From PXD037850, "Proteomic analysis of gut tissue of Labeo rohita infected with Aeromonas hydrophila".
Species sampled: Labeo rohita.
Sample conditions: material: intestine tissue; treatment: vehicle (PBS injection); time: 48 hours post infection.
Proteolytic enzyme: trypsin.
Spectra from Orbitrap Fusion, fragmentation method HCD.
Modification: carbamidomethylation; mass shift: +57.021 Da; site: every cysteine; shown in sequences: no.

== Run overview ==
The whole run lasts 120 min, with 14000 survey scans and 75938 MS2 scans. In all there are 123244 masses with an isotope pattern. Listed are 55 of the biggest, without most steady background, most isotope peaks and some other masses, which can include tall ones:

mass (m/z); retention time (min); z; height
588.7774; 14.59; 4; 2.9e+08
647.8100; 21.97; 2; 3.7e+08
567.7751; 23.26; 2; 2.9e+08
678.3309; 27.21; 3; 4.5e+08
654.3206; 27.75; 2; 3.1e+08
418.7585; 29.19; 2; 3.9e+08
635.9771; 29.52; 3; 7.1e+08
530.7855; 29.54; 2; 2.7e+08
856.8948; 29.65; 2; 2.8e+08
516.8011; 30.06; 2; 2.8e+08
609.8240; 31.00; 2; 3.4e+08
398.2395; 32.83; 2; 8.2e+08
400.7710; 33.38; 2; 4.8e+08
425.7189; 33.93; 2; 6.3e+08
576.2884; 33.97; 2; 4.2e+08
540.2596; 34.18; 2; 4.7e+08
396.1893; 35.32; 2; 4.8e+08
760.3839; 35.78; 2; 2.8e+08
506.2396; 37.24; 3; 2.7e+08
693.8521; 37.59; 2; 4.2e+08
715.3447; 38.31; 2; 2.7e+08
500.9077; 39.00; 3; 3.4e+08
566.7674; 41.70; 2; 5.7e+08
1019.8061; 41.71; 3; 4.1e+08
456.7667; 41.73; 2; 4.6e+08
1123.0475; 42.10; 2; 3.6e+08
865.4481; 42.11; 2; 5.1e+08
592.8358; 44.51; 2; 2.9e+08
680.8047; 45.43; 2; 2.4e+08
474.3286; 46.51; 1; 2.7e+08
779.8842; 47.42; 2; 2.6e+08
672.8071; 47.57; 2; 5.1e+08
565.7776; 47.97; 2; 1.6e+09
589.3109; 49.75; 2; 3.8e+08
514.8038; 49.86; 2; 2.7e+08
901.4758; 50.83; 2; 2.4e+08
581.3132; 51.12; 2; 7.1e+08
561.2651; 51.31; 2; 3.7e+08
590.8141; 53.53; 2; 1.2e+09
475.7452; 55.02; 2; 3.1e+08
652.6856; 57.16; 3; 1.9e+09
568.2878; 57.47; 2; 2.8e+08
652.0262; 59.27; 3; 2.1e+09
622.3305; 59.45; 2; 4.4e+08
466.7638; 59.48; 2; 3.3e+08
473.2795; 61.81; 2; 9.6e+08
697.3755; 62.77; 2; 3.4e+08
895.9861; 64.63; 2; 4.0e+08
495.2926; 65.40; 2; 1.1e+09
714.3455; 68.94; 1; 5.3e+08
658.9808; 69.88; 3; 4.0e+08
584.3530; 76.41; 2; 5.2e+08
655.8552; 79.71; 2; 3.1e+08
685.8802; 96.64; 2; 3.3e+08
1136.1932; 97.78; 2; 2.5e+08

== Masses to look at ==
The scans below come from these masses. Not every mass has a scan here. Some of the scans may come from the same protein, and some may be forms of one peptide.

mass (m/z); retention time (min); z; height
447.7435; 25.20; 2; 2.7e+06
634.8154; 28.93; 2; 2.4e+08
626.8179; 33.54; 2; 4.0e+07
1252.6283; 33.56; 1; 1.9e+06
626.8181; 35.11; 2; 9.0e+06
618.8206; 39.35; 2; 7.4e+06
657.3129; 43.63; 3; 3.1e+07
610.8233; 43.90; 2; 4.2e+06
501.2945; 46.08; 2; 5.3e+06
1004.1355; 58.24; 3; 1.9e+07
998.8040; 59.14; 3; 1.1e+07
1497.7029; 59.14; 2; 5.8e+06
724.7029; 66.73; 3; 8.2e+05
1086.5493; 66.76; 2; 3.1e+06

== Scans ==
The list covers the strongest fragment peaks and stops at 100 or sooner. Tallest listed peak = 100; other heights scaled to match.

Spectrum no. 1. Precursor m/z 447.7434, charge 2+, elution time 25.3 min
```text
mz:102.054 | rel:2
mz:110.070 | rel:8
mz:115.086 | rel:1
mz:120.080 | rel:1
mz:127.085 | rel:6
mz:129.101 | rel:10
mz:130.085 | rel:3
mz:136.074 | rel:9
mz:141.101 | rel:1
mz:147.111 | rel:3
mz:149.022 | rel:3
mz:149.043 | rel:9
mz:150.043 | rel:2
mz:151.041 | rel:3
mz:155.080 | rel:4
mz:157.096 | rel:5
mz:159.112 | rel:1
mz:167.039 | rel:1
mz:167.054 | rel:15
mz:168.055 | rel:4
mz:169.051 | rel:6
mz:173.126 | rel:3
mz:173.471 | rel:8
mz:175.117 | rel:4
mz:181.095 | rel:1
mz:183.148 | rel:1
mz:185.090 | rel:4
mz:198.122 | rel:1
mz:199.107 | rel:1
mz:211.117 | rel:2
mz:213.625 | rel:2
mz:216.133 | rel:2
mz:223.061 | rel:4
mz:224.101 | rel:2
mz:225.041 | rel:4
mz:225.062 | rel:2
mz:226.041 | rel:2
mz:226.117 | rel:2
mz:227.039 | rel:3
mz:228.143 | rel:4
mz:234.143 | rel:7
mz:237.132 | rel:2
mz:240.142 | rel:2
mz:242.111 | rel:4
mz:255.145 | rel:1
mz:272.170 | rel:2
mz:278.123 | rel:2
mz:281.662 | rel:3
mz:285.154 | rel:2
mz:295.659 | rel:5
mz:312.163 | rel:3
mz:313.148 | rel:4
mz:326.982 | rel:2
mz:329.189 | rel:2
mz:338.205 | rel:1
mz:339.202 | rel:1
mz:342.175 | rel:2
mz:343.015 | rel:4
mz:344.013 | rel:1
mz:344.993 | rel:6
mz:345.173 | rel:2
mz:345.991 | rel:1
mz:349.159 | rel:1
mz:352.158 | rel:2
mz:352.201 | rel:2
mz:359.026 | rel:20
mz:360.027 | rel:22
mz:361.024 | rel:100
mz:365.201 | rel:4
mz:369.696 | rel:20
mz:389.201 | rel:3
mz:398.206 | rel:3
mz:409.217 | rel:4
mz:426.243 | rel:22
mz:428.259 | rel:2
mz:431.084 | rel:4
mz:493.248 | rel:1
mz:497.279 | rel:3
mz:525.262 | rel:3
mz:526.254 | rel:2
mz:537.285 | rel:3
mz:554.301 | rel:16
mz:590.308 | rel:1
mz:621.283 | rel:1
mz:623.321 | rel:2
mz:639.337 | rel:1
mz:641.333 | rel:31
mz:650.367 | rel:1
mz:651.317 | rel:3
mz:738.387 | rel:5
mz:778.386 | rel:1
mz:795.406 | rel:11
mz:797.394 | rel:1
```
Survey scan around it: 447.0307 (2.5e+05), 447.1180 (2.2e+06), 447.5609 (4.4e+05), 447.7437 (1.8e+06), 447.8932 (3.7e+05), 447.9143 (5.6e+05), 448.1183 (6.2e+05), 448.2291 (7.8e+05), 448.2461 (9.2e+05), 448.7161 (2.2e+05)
ID: VGPSGAPGPR (confident, 99%)
From: Collagen alpha-2(I) chain (H4Q32_006144, A0ABQ8LQA5)
Matched peaks: a2 (129.101), b2 (157.096), y1 (175.117), internal GPS-18 (224.101), internal GAP (226.117), internal GPS (242.111), y2-17 (255.145), y2 (272.170), y3-17 (312.163), internal PSGA (313.148), y3 (329.189), y8(2+) (369.696), y9-18(2+) (389.201), b5 (398.206), y4-17 (409.217), y4 (426.243), y5 (497.279), y6 (554.301), y7 (641.333), y8 (738.387), y9-17 (778.386), y9 (795.406)

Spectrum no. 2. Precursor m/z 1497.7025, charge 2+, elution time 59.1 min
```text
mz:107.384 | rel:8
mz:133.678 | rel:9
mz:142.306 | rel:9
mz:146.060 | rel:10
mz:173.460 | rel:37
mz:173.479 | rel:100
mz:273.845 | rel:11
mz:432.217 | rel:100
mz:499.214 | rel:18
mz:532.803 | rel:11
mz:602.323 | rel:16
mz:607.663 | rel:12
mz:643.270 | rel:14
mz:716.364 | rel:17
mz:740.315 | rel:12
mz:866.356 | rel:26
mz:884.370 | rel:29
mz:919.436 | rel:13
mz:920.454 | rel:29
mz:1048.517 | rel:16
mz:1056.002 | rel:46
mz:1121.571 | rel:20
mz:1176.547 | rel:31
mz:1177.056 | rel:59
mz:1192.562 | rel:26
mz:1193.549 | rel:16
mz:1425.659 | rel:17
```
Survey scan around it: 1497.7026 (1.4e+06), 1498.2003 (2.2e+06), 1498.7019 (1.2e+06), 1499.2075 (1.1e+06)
ID: GSPGEAGSP(ox)GAP(ox)GPAGPQGQLGSQGFNGLP(ox)GSR (unlikely, 35%)
From: Collagen alpha-2(I) chain (H4Q32_006144, A0ABQ8LQA5), if the peptide is right
Matched peaks: y4 (432.217), b6 (499.214), y6 (602.323), b8 (643.270), y7 (716.364), b11-18 (866.356), b11 (884.370), y9 (920.454), y10 (1048.517), y22(2+) (1056.002), y25(2+) (1176.547), y25(2+) 13C (1177.056), y12 (1192.562), y31(2+) (1425.659)

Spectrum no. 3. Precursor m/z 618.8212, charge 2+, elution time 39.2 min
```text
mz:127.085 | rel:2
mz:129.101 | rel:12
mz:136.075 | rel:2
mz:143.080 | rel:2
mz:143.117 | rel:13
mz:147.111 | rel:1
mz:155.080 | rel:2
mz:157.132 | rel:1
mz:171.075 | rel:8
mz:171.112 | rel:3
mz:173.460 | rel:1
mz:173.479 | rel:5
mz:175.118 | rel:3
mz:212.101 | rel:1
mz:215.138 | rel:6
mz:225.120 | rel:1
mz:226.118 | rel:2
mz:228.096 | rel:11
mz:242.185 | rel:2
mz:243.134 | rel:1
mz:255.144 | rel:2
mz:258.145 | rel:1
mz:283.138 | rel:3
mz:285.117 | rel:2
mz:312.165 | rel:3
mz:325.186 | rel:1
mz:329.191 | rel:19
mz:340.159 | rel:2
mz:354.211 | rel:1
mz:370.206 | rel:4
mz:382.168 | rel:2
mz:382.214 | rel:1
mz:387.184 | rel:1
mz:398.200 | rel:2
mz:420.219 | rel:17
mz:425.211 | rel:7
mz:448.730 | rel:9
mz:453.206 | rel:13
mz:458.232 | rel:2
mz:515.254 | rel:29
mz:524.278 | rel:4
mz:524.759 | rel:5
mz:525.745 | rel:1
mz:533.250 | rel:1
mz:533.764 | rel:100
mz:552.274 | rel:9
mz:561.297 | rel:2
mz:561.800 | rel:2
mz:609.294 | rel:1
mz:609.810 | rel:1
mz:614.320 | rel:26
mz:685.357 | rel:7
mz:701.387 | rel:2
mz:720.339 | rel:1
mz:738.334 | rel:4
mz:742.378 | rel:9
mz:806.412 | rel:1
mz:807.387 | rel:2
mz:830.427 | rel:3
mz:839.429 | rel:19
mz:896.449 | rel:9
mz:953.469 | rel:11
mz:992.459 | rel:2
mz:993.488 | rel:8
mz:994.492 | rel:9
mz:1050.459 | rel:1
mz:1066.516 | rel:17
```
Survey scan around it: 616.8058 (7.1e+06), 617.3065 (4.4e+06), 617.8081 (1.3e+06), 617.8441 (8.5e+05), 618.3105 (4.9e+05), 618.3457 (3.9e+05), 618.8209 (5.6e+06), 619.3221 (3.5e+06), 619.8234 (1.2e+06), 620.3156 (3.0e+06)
ID: GLP(ox)GGPGAVGEPGR (probable, 90%)
From: Collagen alpha-2(I) chain (H4Q32_006144, A0ABQ8LQA5)
Matched peaks: internal GP-28 (127.085), internal P(ox)G-28 (143.080), a2 (143.117), internal GP (155.080), internal P(ox)G (171.075), b2 (171.112), y1 (175.118), internal GGP (212.101), internal PGA (226.118), internal P(ox)GG (228.096), internal GPGA (283.138), y3-17 (312.165), internal PGAV (325.186), y3 (329.191), a5 (370.206), internal P(ox)GGPG (382.168), b5 (398.200), y9(2+) (420.219), y10(2+) (448.730), internal P(ox)GGPGA (453.206), y4 (458.232), y5 (515.254), a7 (524.278), y12-18(2+) (524.759), y12(2+) (533.764), b7 (552.274), precursor-18(2+) (609.810), y6 (614.320), y7 (685.357), y8 (742.378), y9 (839.429), y10 (896.449), y11 (953.469), y12 (1066.516)

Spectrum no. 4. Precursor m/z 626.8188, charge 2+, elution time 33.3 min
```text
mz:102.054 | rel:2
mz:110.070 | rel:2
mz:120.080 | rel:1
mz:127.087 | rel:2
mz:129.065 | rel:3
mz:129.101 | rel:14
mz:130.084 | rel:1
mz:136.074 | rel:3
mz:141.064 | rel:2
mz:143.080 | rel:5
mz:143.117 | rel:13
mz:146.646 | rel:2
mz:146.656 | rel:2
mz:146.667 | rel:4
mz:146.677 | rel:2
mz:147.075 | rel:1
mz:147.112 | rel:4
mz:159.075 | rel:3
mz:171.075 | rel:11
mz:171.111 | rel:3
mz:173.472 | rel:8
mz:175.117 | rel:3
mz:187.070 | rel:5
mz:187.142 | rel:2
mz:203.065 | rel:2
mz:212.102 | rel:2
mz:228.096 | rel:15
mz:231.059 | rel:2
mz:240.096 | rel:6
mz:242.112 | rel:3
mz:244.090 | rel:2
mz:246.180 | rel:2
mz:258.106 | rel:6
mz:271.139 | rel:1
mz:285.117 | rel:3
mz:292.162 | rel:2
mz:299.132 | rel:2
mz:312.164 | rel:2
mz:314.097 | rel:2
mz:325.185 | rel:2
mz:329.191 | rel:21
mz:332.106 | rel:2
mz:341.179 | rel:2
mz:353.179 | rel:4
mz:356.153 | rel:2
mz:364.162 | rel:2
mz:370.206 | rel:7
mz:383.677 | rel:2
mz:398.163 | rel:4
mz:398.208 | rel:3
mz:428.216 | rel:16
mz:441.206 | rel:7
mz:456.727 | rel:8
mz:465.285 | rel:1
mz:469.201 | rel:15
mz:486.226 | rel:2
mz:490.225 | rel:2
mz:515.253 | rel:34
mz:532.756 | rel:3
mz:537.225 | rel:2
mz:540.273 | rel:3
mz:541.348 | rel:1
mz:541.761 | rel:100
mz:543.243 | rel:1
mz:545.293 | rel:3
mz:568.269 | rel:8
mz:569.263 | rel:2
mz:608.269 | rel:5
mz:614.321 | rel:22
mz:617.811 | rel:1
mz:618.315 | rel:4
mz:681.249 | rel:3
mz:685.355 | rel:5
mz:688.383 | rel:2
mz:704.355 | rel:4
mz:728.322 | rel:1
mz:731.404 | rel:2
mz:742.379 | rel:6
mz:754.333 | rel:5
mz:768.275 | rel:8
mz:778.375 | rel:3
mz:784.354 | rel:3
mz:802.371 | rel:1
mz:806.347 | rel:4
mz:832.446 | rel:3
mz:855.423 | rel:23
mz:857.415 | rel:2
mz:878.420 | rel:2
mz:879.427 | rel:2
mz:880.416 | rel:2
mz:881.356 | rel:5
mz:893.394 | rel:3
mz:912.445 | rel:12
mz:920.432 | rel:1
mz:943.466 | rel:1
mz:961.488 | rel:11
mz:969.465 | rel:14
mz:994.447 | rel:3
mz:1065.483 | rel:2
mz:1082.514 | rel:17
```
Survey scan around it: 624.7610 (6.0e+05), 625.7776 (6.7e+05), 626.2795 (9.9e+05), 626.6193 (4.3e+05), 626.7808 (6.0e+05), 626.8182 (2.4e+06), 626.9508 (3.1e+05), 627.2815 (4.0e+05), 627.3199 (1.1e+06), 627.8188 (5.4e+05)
Relative to scan 3, this peptide measures about 16.00 Da heavier. Shared peaks include scan 3's b2, y1, y3, y5, y6, y7 and y8. Moved by the same mass, divided by the ion's charge: that scan's b7 to 568.269, y9 to 855.423, y9(2+) to 428.216, y10 to 912.445, y10(2+) to 456.727.
ID: GLP(ox)GGP(ox)GAVGEPGR (probable, 90%)
From: Collagen alpha-2(I) chain (H4Q32_006144, A0ABQ8LQA5)
Matched peaks: Imm-E (102.054), internal GA (129.065), internal P(ox)G-28 (143.080), a2 (143.117), internal GE-28 (159.075), internal P(ox)G (171.075), b2 (171.111), y1 (175.117), internal GE (187.070), internal P(ox)GG (228.096), internal P(ox)GA (242.112), internal GGP(ox)G (285.117), internal GP(ox)GA (299.132), y3-17 (312.164), y3 (329.191), b4 (341.179), internal P(ox)GGP(ox)G (398.163), y9(2+) (428.216), y4-17 (441.206), y10(2+) (456.727), internal P(ox)GGP(ox)GA (469.201), y5 (515.253), y12-18(2+) (532.756), a7 (540.273), y12(2+) (541.761), b7 (568.269), y6 (614.321), precursor-18(2+) (617.811), y7 (685.355), y8 (742.379), y9 (855.423), y10 (912.445), y11 (969.465), y12-17 (1065.483), y12 (1082.514)

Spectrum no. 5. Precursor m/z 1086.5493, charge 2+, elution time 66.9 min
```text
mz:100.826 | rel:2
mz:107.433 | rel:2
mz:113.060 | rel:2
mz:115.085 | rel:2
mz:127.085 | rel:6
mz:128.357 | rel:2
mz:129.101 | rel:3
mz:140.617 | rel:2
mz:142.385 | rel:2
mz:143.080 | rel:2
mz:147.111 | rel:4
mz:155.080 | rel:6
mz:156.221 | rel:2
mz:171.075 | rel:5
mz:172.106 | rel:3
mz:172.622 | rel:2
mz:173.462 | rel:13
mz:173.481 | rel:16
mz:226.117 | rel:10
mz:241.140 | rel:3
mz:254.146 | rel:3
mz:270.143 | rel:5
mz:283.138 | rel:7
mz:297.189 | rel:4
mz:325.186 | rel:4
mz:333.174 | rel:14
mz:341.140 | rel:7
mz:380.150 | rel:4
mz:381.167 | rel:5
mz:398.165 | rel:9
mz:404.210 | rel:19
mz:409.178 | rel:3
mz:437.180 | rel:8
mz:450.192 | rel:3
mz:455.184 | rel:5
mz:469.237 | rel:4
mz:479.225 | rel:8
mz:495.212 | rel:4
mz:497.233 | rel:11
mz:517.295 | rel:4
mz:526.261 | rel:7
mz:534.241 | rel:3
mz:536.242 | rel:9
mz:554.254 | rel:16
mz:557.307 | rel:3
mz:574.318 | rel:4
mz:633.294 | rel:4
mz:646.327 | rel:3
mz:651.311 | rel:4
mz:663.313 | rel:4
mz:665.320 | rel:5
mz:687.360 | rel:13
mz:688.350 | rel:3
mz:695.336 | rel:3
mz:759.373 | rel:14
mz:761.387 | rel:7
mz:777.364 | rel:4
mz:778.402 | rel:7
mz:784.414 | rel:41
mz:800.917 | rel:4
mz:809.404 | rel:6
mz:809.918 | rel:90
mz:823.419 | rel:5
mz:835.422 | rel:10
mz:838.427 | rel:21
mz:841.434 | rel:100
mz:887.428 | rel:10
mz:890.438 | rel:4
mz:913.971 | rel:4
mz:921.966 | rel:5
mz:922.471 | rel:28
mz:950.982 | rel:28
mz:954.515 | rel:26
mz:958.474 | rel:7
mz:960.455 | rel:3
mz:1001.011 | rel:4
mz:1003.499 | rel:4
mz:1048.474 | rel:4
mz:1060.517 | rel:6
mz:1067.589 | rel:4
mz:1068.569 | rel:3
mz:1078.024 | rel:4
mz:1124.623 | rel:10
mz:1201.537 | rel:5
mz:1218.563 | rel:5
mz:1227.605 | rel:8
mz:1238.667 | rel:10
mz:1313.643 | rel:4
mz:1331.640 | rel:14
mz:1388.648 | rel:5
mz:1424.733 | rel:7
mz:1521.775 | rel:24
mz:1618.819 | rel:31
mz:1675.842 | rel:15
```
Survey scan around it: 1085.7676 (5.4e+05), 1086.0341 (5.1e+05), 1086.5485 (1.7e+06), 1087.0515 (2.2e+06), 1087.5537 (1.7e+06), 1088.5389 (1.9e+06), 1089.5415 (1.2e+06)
ID: GDVGPAGPPGENGLIGPP(ox)GLAGEK (probable, 90%)
From: Collagen alpha-2(I) chain (H4Q32_006144, A0ABQ8LQA5)
Matched peaks: internal GP-28 (127.085), y1-18 (129.101), internal P(ox)G-28 (143.080), y1 (147.111), internal GP (155.080), internal P(ox)G (171.075), internal GPA (226.117), internal VGP (254.146), internal GPAG (283.138), internal VGPA (325.186), y3 (333.174), internal PGEN (398.165), y4 (404.210), internal PGENG (455.184), a6 (469.237), b6-18 (479.225), internal PPGEN (495.212), b6 (497.233), y5 (517.295), a7 (526.261), b7-18 (536.242), b7 (554.254), y6 (574.318), b8-18 (633.294), b8 (651.311), y7 (687.360), y16(2+) (761.387), y8 (784.414), y17-18(2+) (800.917), y17(2+) (809.918), y9-18 (823.419), y18(2+) (838.427), y9 (841.434), y20-17(2+) (913.971), y20(2+) (922.471), y21(2+) (950.982), y10 (954.515), b12 (1048.474), y11 (1067.589), precursor-17(2+) (1078.024), y12 (1124.623), b14-17 (1201.537), b14 (1218.563), y13 (1238.667), b15-18 (1313.643), b15 (1331.640), b16 (1388.648), y15 (1424.733), y16 (1521.775), y17 (1618.819), y18 (1675.842)

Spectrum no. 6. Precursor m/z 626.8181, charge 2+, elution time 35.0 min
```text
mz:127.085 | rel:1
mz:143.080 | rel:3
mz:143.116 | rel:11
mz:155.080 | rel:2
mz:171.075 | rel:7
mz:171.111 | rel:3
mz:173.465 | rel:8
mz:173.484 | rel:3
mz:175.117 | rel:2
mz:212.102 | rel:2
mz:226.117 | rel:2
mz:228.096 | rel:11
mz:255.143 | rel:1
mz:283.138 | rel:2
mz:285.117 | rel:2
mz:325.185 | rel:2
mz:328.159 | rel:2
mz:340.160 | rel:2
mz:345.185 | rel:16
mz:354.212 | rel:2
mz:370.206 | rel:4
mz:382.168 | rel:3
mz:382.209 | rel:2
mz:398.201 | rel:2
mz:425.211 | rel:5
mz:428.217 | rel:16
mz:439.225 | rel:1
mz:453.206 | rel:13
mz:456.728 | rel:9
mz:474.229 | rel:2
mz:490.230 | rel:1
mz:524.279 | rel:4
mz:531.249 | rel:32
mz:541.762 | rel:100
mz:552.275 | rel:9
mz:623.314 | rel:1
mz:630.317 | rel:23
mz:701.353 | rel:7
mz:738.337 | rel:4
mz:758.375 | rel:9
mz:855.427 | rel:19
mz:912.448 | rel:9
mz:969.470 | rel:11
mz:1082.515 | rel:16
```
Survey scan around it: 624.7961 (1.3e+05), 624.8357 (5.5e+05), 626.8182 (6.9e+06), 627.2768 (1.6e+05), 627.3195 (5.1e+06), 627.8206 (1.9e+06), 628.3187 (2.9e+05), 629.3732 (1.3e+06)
The same precursor as scan 4, but 2 min later. A modification may sit on another residue here, which would move the fragments between the two sites. The peaks in common include scan 4's y1, y9, y9(2+), y10, y10(2+), y11, y12 and y12(2+).
ID: GLP(ox)GGPGAVGEP(ox)GR (likely, 75%)
From: Collagen alpha-2(I) chain (H4Q32_006144, A0ABQ8LQA5), if the peptide is right
Matched peaks: internal GP-28 (127.085), internal P(ox)G-28 (143.080), a2 (143.116), internal GP (155.080), internal P(ox)G (171.075), b2 (171.111), y1 (175.117), internal GGP (212.102), internal PGA (226.117), internal P(ox)GG (228.096), internal GPGA (283.138), internal PGAV (325.185), y3-17 (328.159), y3 (345.185), a5 (370.206), internal P(ox)GGPG (382.168), internal PGAVG (382.209), b5 (398.201), y9(2+) (428.217), internal P(ox)GGPGA (453.206), y10(2+) (456.728), y4 (474.229), a7 (524.279), y5 (531.249), y12(2+) (541.762), b7 (552.275), b8 (623.314), y6 (630.317), y7 (701.353), y8 (758.375), y9 (855.427), y10 (912.448), y11 (969.470), y12 (1082.515)

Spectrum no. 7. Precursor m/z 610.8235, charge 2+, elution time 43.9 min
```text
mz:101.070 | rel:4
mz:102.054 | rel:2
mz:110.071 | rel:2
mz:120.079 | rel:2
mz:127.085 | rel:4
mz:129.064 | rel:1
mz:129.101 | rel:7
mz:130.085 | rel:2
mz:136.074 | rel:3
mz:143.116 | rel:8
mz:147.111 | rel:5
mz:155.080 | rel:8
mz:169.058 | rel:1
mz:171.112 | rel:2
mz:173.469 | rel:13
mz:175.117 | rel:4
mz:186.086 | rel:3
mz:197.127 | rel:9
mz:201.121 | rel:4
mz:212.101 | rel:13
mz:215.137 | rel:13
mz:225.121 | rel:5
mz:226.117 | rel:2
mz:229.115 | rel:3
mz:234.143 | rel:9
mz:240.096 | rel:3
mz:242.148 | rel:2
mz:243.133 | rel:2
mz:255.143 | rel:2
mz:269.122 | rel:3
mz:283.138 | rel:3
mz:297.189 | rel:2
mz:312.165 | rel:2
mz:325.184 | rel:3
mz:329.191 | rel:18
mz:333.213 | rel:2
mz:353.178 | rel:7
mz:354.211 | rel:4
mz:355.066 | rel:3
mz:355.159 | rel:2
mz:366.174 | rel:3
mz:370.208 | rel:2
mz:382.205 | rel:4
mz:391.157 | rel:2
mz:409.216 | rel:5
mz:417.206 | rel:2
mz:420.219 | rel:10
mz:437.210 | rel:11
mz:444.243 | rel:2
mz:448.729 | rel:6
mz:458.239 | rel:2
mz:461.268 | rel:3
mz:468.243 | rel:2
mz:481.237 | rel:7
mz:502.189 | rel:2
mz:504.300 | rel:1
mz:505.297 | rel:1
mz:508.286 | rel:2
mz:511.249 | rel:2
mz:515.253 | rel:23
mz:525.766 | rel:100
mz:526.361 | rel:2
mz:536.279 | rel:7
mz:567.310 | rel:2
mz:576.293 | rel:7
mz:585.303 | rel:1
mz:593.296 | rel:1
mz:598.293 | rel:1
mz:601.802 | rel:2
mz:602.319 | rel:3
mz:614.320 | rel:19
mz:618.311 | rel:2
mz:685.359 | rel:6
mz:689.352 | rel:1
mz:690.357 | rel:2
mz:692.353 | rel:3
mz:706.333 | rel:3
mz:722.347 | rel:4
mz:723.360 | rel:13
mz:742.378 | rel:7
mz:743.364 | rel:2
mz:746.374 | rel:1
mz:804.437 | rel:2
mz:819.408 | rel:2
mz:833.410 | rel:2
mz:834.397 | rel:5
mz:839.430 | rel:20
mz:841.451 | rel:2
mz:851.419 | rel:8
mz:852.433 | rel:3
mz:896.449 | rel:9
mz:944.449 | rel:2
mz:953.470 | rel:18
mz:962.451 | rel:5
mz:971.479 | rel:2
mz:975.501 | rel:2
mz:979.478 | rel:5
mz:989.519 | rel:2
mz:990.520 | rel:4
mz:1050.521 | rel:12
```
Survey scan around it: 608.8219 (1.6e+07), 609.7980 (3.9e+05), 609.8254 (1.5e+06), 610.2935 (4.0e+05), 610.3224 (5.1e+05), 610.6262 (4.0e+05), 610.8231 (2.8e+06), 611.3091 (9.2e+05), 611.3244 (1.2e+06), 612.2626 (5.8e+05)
Compared with scan 3, this peptide measures about 16.00 Da lighter. Recurring here: scan 3's y6, y7, y8, y9, y9(2+), y10, y10(2+) and y11. Shifted by that mass, divided by the ion's charge: scan 3's b5 to 382.205, b7 to 536.279, y12 to 1050.521, y12(2+) to 525.766.
ID: GLPGGPGAVGEPGR (confident, 99%)
From: Collagen alpha-2(I) chain (H4Q32_006144, A0ABQ8LQA5)
Matched peaks: internal GA-28 (101.070), Imm-E (102.054), internal PG-28 (127.085), internal GA (129.064), a2 (143.116), internal PG (155.080), b2 (171.112), y1 (175.117), internal PGG (212.101), internal PGA (226.117), internal GGPG (269.122), internal GPGA (283.138), a4 (297.189), y3-17 (312.165), b4 (325.184), y3 (329.191), a5 (354.211), internal PGGPG (366.174), b5 (382.205), y9(2+) (420.219), internal PGGPGA (437.210), y10(2+) (448.729), a7 (508.286), internal PGAVGE (511.249), y5 (515.253), y12(2+) (525.766), b7 (536.279), y6 (614.320), y7 (685.359), y8 (742.378), y9 (839.430), y10 (896.449), y11 (953.470), b12-18 (971.479), y12 (1050.521)
Looks chimeric with: ELQQFDQVSK/2 at m/z 611.31, with y1 (147.111), y2 (234.143), b2 (243.133), y3 (333.213), y4 (461.268), y5 (576.293), y6 (723.360), y7 (851.419), y8 (979.478)

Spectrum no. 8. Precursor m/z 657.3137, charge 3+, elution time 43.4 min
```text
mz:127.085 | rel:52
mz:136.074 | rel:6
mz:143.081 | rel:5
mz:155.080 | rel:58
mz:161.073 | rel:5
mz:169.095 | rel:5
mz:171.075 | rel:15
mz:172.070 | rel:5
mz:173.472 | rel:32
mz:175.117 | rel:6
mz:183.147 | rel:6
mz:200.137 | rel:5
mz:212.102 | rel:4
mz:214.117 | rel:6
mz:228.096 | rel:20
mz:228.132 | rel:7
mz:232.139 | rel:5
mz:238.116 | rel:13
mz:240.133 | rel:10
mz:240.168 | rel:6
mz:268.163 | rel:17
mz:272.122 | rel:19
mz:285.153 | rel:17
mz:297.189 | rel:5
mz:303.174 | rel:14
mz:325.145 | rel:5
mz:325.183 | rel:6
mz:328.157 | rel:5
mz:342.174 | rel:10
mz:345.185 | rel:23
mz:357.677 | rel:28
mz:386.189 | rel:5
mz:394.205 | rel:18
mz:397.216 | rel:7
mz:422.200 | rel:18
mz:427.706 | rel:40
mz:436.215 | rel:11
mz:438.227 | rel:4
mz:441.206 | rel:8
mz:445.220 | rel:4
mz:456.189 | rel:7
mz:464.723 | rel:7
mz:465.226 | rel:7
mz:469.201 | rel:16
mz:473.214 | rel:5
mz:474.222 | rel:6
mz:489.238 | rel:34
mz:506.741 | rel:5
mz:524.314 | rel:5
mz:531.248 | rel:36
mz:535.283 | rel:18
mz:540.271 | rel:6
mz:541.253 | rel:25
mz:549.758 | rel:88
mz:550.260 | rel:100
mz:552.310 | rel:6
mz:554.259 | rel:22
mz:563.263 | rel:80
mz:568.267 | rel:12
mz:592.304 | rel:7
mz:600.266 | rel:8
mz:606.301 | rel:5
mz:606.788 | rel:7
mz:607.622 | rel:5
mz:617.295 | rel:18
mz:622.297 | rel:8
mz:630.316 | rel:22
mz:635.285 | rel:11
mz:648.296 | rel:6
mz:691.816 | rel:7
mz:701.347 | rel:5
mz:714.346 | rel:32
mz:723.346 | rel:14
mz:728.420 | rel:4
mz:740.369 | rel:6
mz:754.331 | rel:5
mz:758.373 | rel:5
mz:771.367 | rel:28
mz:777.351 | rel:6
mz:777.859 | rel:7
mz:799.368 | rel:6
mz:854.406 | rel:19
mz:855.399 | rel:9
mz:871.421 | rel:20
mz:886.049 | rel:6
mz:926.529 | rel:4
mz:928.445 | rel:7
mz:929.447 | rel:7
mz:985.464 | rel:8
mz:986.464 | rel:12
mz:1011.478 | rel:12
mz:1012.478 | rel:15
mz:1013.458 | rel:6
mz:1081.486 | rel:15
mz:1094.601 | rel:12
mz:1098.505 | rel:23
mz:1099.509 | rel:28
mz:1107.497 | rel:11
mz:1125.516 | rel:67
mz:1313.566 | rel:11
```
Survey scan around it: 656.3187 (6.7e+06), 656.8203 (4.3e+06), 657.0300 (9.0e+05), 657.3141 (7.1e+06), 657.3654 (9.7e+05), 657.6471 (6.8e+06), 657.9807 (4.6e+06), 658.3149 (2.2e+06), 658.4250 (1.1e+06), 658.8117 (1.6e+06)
ID: not identified

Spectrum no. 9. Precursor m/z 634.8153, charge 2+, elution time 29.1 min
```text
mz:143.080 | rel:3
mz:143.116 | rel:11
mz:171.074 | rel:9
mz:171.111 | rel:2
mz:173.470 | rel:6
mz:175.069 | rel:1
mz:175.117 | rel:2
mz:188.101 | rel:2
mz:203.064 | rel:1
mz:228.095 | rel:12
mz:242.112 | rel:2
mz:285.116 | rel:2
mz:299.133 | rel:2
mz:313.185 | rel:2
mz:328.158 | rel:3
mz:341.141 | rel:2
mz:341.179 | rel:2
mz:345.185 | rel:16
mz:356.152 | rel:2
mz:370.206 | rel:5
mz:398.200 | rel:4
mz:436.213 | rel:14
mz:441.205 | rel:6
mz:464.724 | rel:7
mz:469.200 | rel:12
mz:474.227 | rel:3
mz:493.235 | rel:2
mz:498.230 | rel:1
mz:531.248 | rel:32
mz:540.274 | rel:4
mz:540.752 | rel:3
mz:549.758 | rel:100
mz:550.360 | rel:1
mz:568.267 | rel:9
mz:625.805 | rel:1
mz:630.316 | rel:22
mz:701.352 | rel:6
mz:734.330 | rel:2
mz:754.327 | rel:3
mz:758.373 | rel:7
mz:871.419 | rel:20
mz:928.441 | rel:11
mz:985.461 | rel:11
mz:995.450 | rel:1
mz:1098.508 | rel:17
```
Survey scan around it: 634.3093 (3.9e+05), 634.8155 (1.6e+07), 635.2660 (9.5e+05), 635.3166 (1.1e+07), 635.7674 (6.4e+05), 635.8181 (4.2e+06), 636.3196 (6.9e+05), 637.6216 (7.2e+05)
Against scan 4, the neutral mass is about 15.99 Da heavier. The peaks in common include that scan's b2, b4, b7 and y1. Moved by the same mass: that scan's y3 to 345.185, y5 to 531.248, y6 to 630.316, y7 to 701.352, y8 to 758.373.
ID: GLP(ox)GGP(ox)GAVGEP(ox)GR (likely, 75%)
From: Collagen alpha-2(I) chain (H4Q32_006144, A0ABQ8LQA5), if the peptide is right
Matched peaks: internal P(ox)G-28 (143.080), a2 (143.116), internal P(ox)G (171.074), b2 (171.111), y1 (175.117), internal P(ox)GG (228.095), internal P(ox)GA (242.112), internal GGP(ox)G (285.116), internal GP(ox)GA (299.133), a4 (313.185), y3-17 (328.158), internal P(ox)GGP(ox) (341.141), b4 (341.179), y3 (345.185), a5 (370.206), b5 (398.200), y9(2+) (436.213), y10(2+) (464.724), internal P(ox)GGP(ox)GA (469.200), y4 (474.227), y11(2+) (493.235), y5 (531.248), a7 (540.274), y12-18(2+) (540.752), y12(2+) (549.758), b7 (568.267), precursor-18(2+) (625.805), y6 (630.316), y7 (701.352), y8 (758.373), y9 (871.419), y10 (928.441), y11 (985.461), y12 (1098.508)

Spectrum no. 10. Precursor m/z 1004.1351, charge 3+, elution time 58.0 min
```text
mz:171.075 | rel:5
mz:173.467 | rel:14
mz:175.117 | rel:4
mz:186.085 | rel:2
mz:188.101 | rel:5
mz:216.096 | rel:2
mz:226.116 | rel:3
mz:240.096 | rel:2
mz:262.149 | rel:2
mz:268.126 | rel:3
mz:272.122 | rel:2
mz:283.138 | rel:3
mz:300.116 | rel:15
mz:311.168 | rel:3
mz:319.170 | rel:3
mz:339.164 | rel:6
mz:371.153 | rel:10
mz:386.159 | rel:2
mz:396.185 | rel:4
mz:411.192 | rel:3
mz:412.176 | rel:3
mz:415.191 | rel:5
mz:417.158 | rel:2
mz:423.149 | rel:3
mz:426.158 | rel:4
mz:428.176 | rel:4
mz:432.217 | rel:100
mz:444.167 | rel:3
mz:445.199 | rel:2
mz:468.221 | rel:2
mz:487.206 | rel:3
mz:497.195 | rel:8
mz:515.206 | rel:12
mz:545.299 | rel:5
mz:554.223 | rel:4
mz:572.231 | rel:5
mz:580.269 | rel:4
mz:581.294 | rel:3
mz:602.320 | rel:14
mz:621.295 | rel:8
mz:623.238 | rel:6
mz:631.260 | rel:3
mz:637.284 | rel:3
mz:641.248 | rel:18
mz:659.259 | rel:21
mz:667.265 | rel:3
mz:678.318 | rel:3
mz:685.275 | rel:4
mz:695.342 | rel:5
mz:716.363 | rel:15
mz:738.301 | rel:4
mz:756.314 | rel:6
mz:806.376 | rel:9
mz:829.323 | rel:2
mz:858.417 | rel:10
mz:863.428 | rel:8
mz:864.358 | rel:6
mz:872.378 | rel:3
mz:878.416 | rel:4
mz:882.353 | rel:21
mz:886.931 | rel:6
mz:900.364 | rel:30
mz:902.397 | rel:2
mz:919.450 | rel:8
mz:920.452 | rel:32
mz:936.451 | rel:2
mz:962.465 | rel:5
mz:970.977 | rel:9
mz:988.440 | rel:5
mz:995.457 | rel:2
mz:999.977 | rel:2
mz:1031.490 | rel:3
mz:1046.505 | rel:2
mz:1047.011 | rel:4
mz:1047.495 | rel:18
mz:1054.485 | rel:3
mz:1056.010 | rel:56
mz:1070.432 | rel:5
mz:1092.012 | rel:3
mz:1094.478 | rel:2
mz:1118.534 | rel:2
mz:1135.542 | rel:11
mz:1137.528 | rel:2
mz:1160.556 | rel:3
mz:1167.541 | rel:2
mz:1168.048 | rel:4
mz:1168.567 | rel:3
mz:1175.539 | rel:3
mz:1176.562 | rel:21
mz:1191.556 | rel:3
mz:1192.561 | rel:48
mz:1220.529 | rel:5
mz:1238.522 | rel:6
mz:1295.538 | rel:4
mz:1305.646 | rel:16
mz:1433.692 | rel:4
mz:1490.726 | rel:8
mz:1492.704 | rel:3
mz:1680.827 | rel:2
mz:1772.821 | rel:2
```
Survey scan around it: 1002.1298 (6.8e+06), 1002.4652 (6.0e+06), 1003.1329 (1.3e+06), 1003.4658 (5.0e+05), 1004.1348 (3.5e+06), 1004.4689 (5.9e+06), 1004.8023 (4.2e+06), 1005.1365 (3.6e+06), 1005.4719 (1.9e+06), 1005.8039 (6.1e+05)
ID: GSP(ox)GEAGSP(ox)GAP(ox)GPAGPQGQLGSQGFNGLP(ox)GSR (likely, 70%)
From: Collagen alpha-2(I) chain (H4Q32_006144, A0ABQ8LQA5), if the peptide is right
Matched peaks: internal P(ox)G (171.075), y1 (175.117), internal QG (186.085), internal SQ-28 (188.101), internal SQ (216.096), internal PQ (226.116), b3-18 (240.096), y2 (262.149), internal P(ox)GP (268.126), internal GPQ (283.138), internal P(ox)GE (300.116), y3 (319.170), internal AP(ox)GP (339.164), internal P(ox)GEA (371.153), internal P(ox)GPAG (396.185), internal PQGQ (411.192), y4-17 (415.191), b5-18 (426.158), internal P(ox)GEAG (428.176), y4 (432.217), b5 (444.167), b6-18 (497.195), b6 (515.206), y5 (545.299), b7 (572.231), y6 (602.320), a8 (631.260), b8-18 (641.248), b8 (659.259), y7 (716.363), b10 (829.323), y17(2+) (858.417), y8 (863.428), y18-17(2+) (878.416), b11-18 (882.353), y18(2+) (886.931), b11 (900.364), y9 (920.452), y20-17(2+) (962.465), y20(2+) (970.977), y10-17 (1031.490), y22-18(2+) (1047.011), y22-17(2+) (1047.495), y22(2+) (1056.010), b13 (1070.432), y11 (1135.542), y25-17(2+) (1168.048), y12-17 (1175.539), y25(2+) (1176.562), y12 (1192.561), b15 (1238.522), b16 (1295.538), y13 (1305.646), y14 (1433.692), y15 (1490.726)

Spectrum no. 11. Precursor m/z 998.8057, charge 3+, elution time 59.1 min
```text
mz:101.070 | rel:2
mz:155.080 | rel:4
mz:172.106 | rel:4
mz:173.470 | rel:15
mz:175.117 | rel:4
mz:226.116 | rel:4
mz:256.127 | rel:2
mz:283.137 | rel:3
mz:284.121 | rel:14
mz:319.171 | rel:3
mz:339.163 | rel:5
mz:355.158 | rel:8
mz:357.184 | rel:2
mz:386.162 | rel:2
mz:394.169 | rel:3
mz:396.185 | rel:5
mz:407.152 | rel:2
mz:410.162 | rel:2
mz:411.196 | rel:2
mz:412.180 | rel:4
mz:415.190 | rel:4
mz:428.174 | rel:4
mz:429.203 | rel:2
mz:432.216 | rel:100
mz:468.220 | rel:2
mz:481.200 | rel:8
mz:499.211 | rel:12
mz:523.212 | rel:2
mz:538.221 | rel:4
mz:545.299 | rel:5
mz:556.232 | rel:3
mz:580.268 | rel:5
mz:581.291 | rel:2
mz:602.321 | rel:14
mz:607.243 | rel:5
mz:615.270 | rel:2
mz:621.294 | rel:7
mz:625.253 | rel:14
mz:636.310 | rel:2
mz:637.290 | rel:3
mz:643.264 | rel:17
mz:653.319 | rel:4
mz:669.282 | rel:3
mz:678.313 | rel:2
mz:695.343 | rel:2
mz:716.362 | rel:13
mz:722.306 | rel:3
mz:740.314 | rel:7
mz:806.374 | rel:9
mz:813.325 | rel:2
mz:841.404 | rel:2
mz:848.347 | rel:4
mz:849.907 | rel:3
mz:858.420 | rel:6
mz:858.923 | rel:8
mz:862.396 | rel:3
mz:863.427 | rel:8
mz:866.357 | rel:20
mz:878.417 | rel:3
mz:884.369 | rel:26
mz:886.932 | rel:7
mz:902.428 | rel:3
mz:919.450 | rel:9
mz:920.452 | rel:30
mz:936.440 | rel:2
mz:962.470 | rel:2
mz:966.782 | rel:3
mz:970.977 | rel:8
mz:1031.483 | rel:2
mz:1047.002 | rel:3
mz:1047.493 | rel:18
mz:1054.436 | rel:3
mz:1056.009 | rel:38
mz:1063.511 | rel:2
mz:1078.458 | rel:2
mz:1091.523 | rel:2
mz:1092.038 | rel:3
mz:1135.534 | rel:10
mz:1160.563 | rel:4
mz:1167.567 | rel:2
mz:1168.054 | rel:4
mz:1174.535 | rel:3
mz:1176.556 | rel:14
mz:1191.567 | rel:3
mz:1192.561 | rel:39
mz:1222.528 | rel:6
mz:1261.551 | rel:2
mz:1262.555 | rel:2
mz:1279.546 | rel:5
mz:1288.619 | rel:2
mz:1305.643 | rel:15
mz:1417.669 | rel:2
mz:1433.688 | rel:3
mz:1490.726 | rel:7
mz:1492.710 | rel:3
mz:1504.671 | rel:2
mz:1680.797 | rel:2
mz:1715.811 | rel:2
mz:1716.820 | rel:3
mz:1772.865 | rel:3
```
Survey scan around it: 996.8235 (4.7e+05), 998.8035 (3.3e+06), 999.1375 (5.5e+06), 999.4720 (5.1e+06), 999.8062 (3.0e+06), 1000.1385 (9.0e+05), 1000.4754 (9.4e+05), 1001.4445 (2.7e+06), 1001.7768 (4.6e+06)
ID: GSPGEAGSP(ox)GAP(ox)GPAGPQGQLGSQGFNGLP(ox)GSR (possible, 55%)
From: Collagen alpha-2(I) chain (H4Q32_006144, A0ABQ8LQA5), if the peptide is right
Matched peaks: Imm-Q (101.070), internal PG (155.080), y1 (175.117), internal PQ (226.116), internal GPQ (283.137), internal PGE (284.121), y3 (319.171), internal AP(ox)GP (339.163), internal PGEA (355.158), internal P(ox)GPAG (396.185), b5-18 (410.162), internal PQGQ (411.196), internal PGEAG (412.180), y4-17 (415.190), b5 (428.174), y4 (432.216), b6-18 (481.200), b6 (499.211), b7-18 (538.221), y5 (545.299), b7 (556.232), y6 (602.321), a8 (615.270), b8-18 (625.253), b8 (643.264), y13(2+) (653.319), y7 (716.362), b10 (813.325), y17-17(2+) (849.907), y17(2+) (858.420), y17(2+) 13C (858.923), y8 (863.427), b11-18 (866.357), y18-17(2+) (878.417), b11 (884.369), y18(2+) (886.932), y9 (920.452), y20-17(2+) (962.470), y20(2+) (970.977), y10-17 (1031.483), y22-18(2+) (1047.002), y22-17(2+) (1047.493), b13 (1054.436), y22(2+) (1056.009), y23(2+) (1091.523), y11 (1135.534), y25-18(2+) (1167.567), y25-17(2+) (1168.054), y25(2+) (1176.556), y12 (1192.561), b15 (1222.528), b16 (1279.546), y13-17 (1288.619), y13 (1305.643), y14 (1433.688), y15 (1490.726), y18 (1772.865)

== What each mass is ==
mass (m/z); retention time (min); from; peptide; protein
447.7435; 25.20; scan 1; VGPSGAPGPR; Collagen alpha-2(I) chain (A0ABQ8LQA5)
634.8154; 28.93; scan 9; GLP(ox)GGP(ox)GAVGEP(ox)GR (uncertain); Collagen alpha-2(I) chain (A0ABQ8LQA5), if the peptide is right
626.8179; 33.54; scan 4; GLP(ox)GGP(ox)GAVGEPGR; Collagen alpha-2(I) chain (A0ABQ8LQA5)
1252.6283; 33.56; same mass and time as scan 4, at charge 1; GLP(ox)GGP(ox)GAVGEPGR; Collagen alpha-2(I) chain (A0ABQ8LQA5)
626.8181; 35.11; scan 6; GLP(ox)GGPGAVGEP(ox)GR (uncertain); Collagen alpha-2(I) chain (A0ABQ8LQA5), if the peptide is right
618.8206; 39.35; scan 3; GLP(ox)GGPGAVGEPGR; Collagen alpha-2(I) chain (A0ABQ8LQA5)
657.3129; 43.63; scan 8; not assigned; -
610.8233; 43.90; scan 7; GLPGGPGAVGEPGR; Collagen alpha-2(I) chain (A0ABQ8LQA5)
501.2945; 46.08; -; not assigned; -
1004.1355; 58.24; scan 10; GSP(ox)GEAGSP(ox)GAP(ox)GPAGPQGQLGSQGFNGLP(ox)GSR (uncertain); Collagen alpha-2(I) chain (A0ABQ8LQA5), if the peptide is right
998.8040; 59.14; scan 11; GSPGEAGSP(ox)GAP(ox)GPAGPQGQLGSQGFNGLP(ox)GSR (uncertain); Collagen alpha-2(I) chain (A0ABQ8LQA5), if the peptide is right
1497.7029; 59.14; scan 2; GSPGEAGSP(ox)GAP(ox)GPAGPQGQLGSQGFNGLP(ox)GSR (only a guess); Collagen alpha-2(I) chain (A0ABQ8LQA5), if the peptide is right
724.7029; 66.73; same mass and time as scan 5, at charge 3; GDVGPAGPPGENGLIGPP(ox)GLAGEK; Collagen alpha-2(I) chain (A0ABQ8LQA5)
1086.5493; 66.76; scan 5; GDVGPAGPPGENGLIGPP(ox)GLAGEK; Collagen alpha-2(I) chain (A0ABQ8LQA5)

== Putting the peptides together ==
- Scans 1, 3, 4, 5 and 7: 3 peptides of Collagen alpha-2(I) chain (H4Q32_006144, A0ABQ8LQA5). These scans cover residues 818-841 and 878-901 of its 1357 residues. Scans 2, 6, 9, 10 and 11 may belong here too.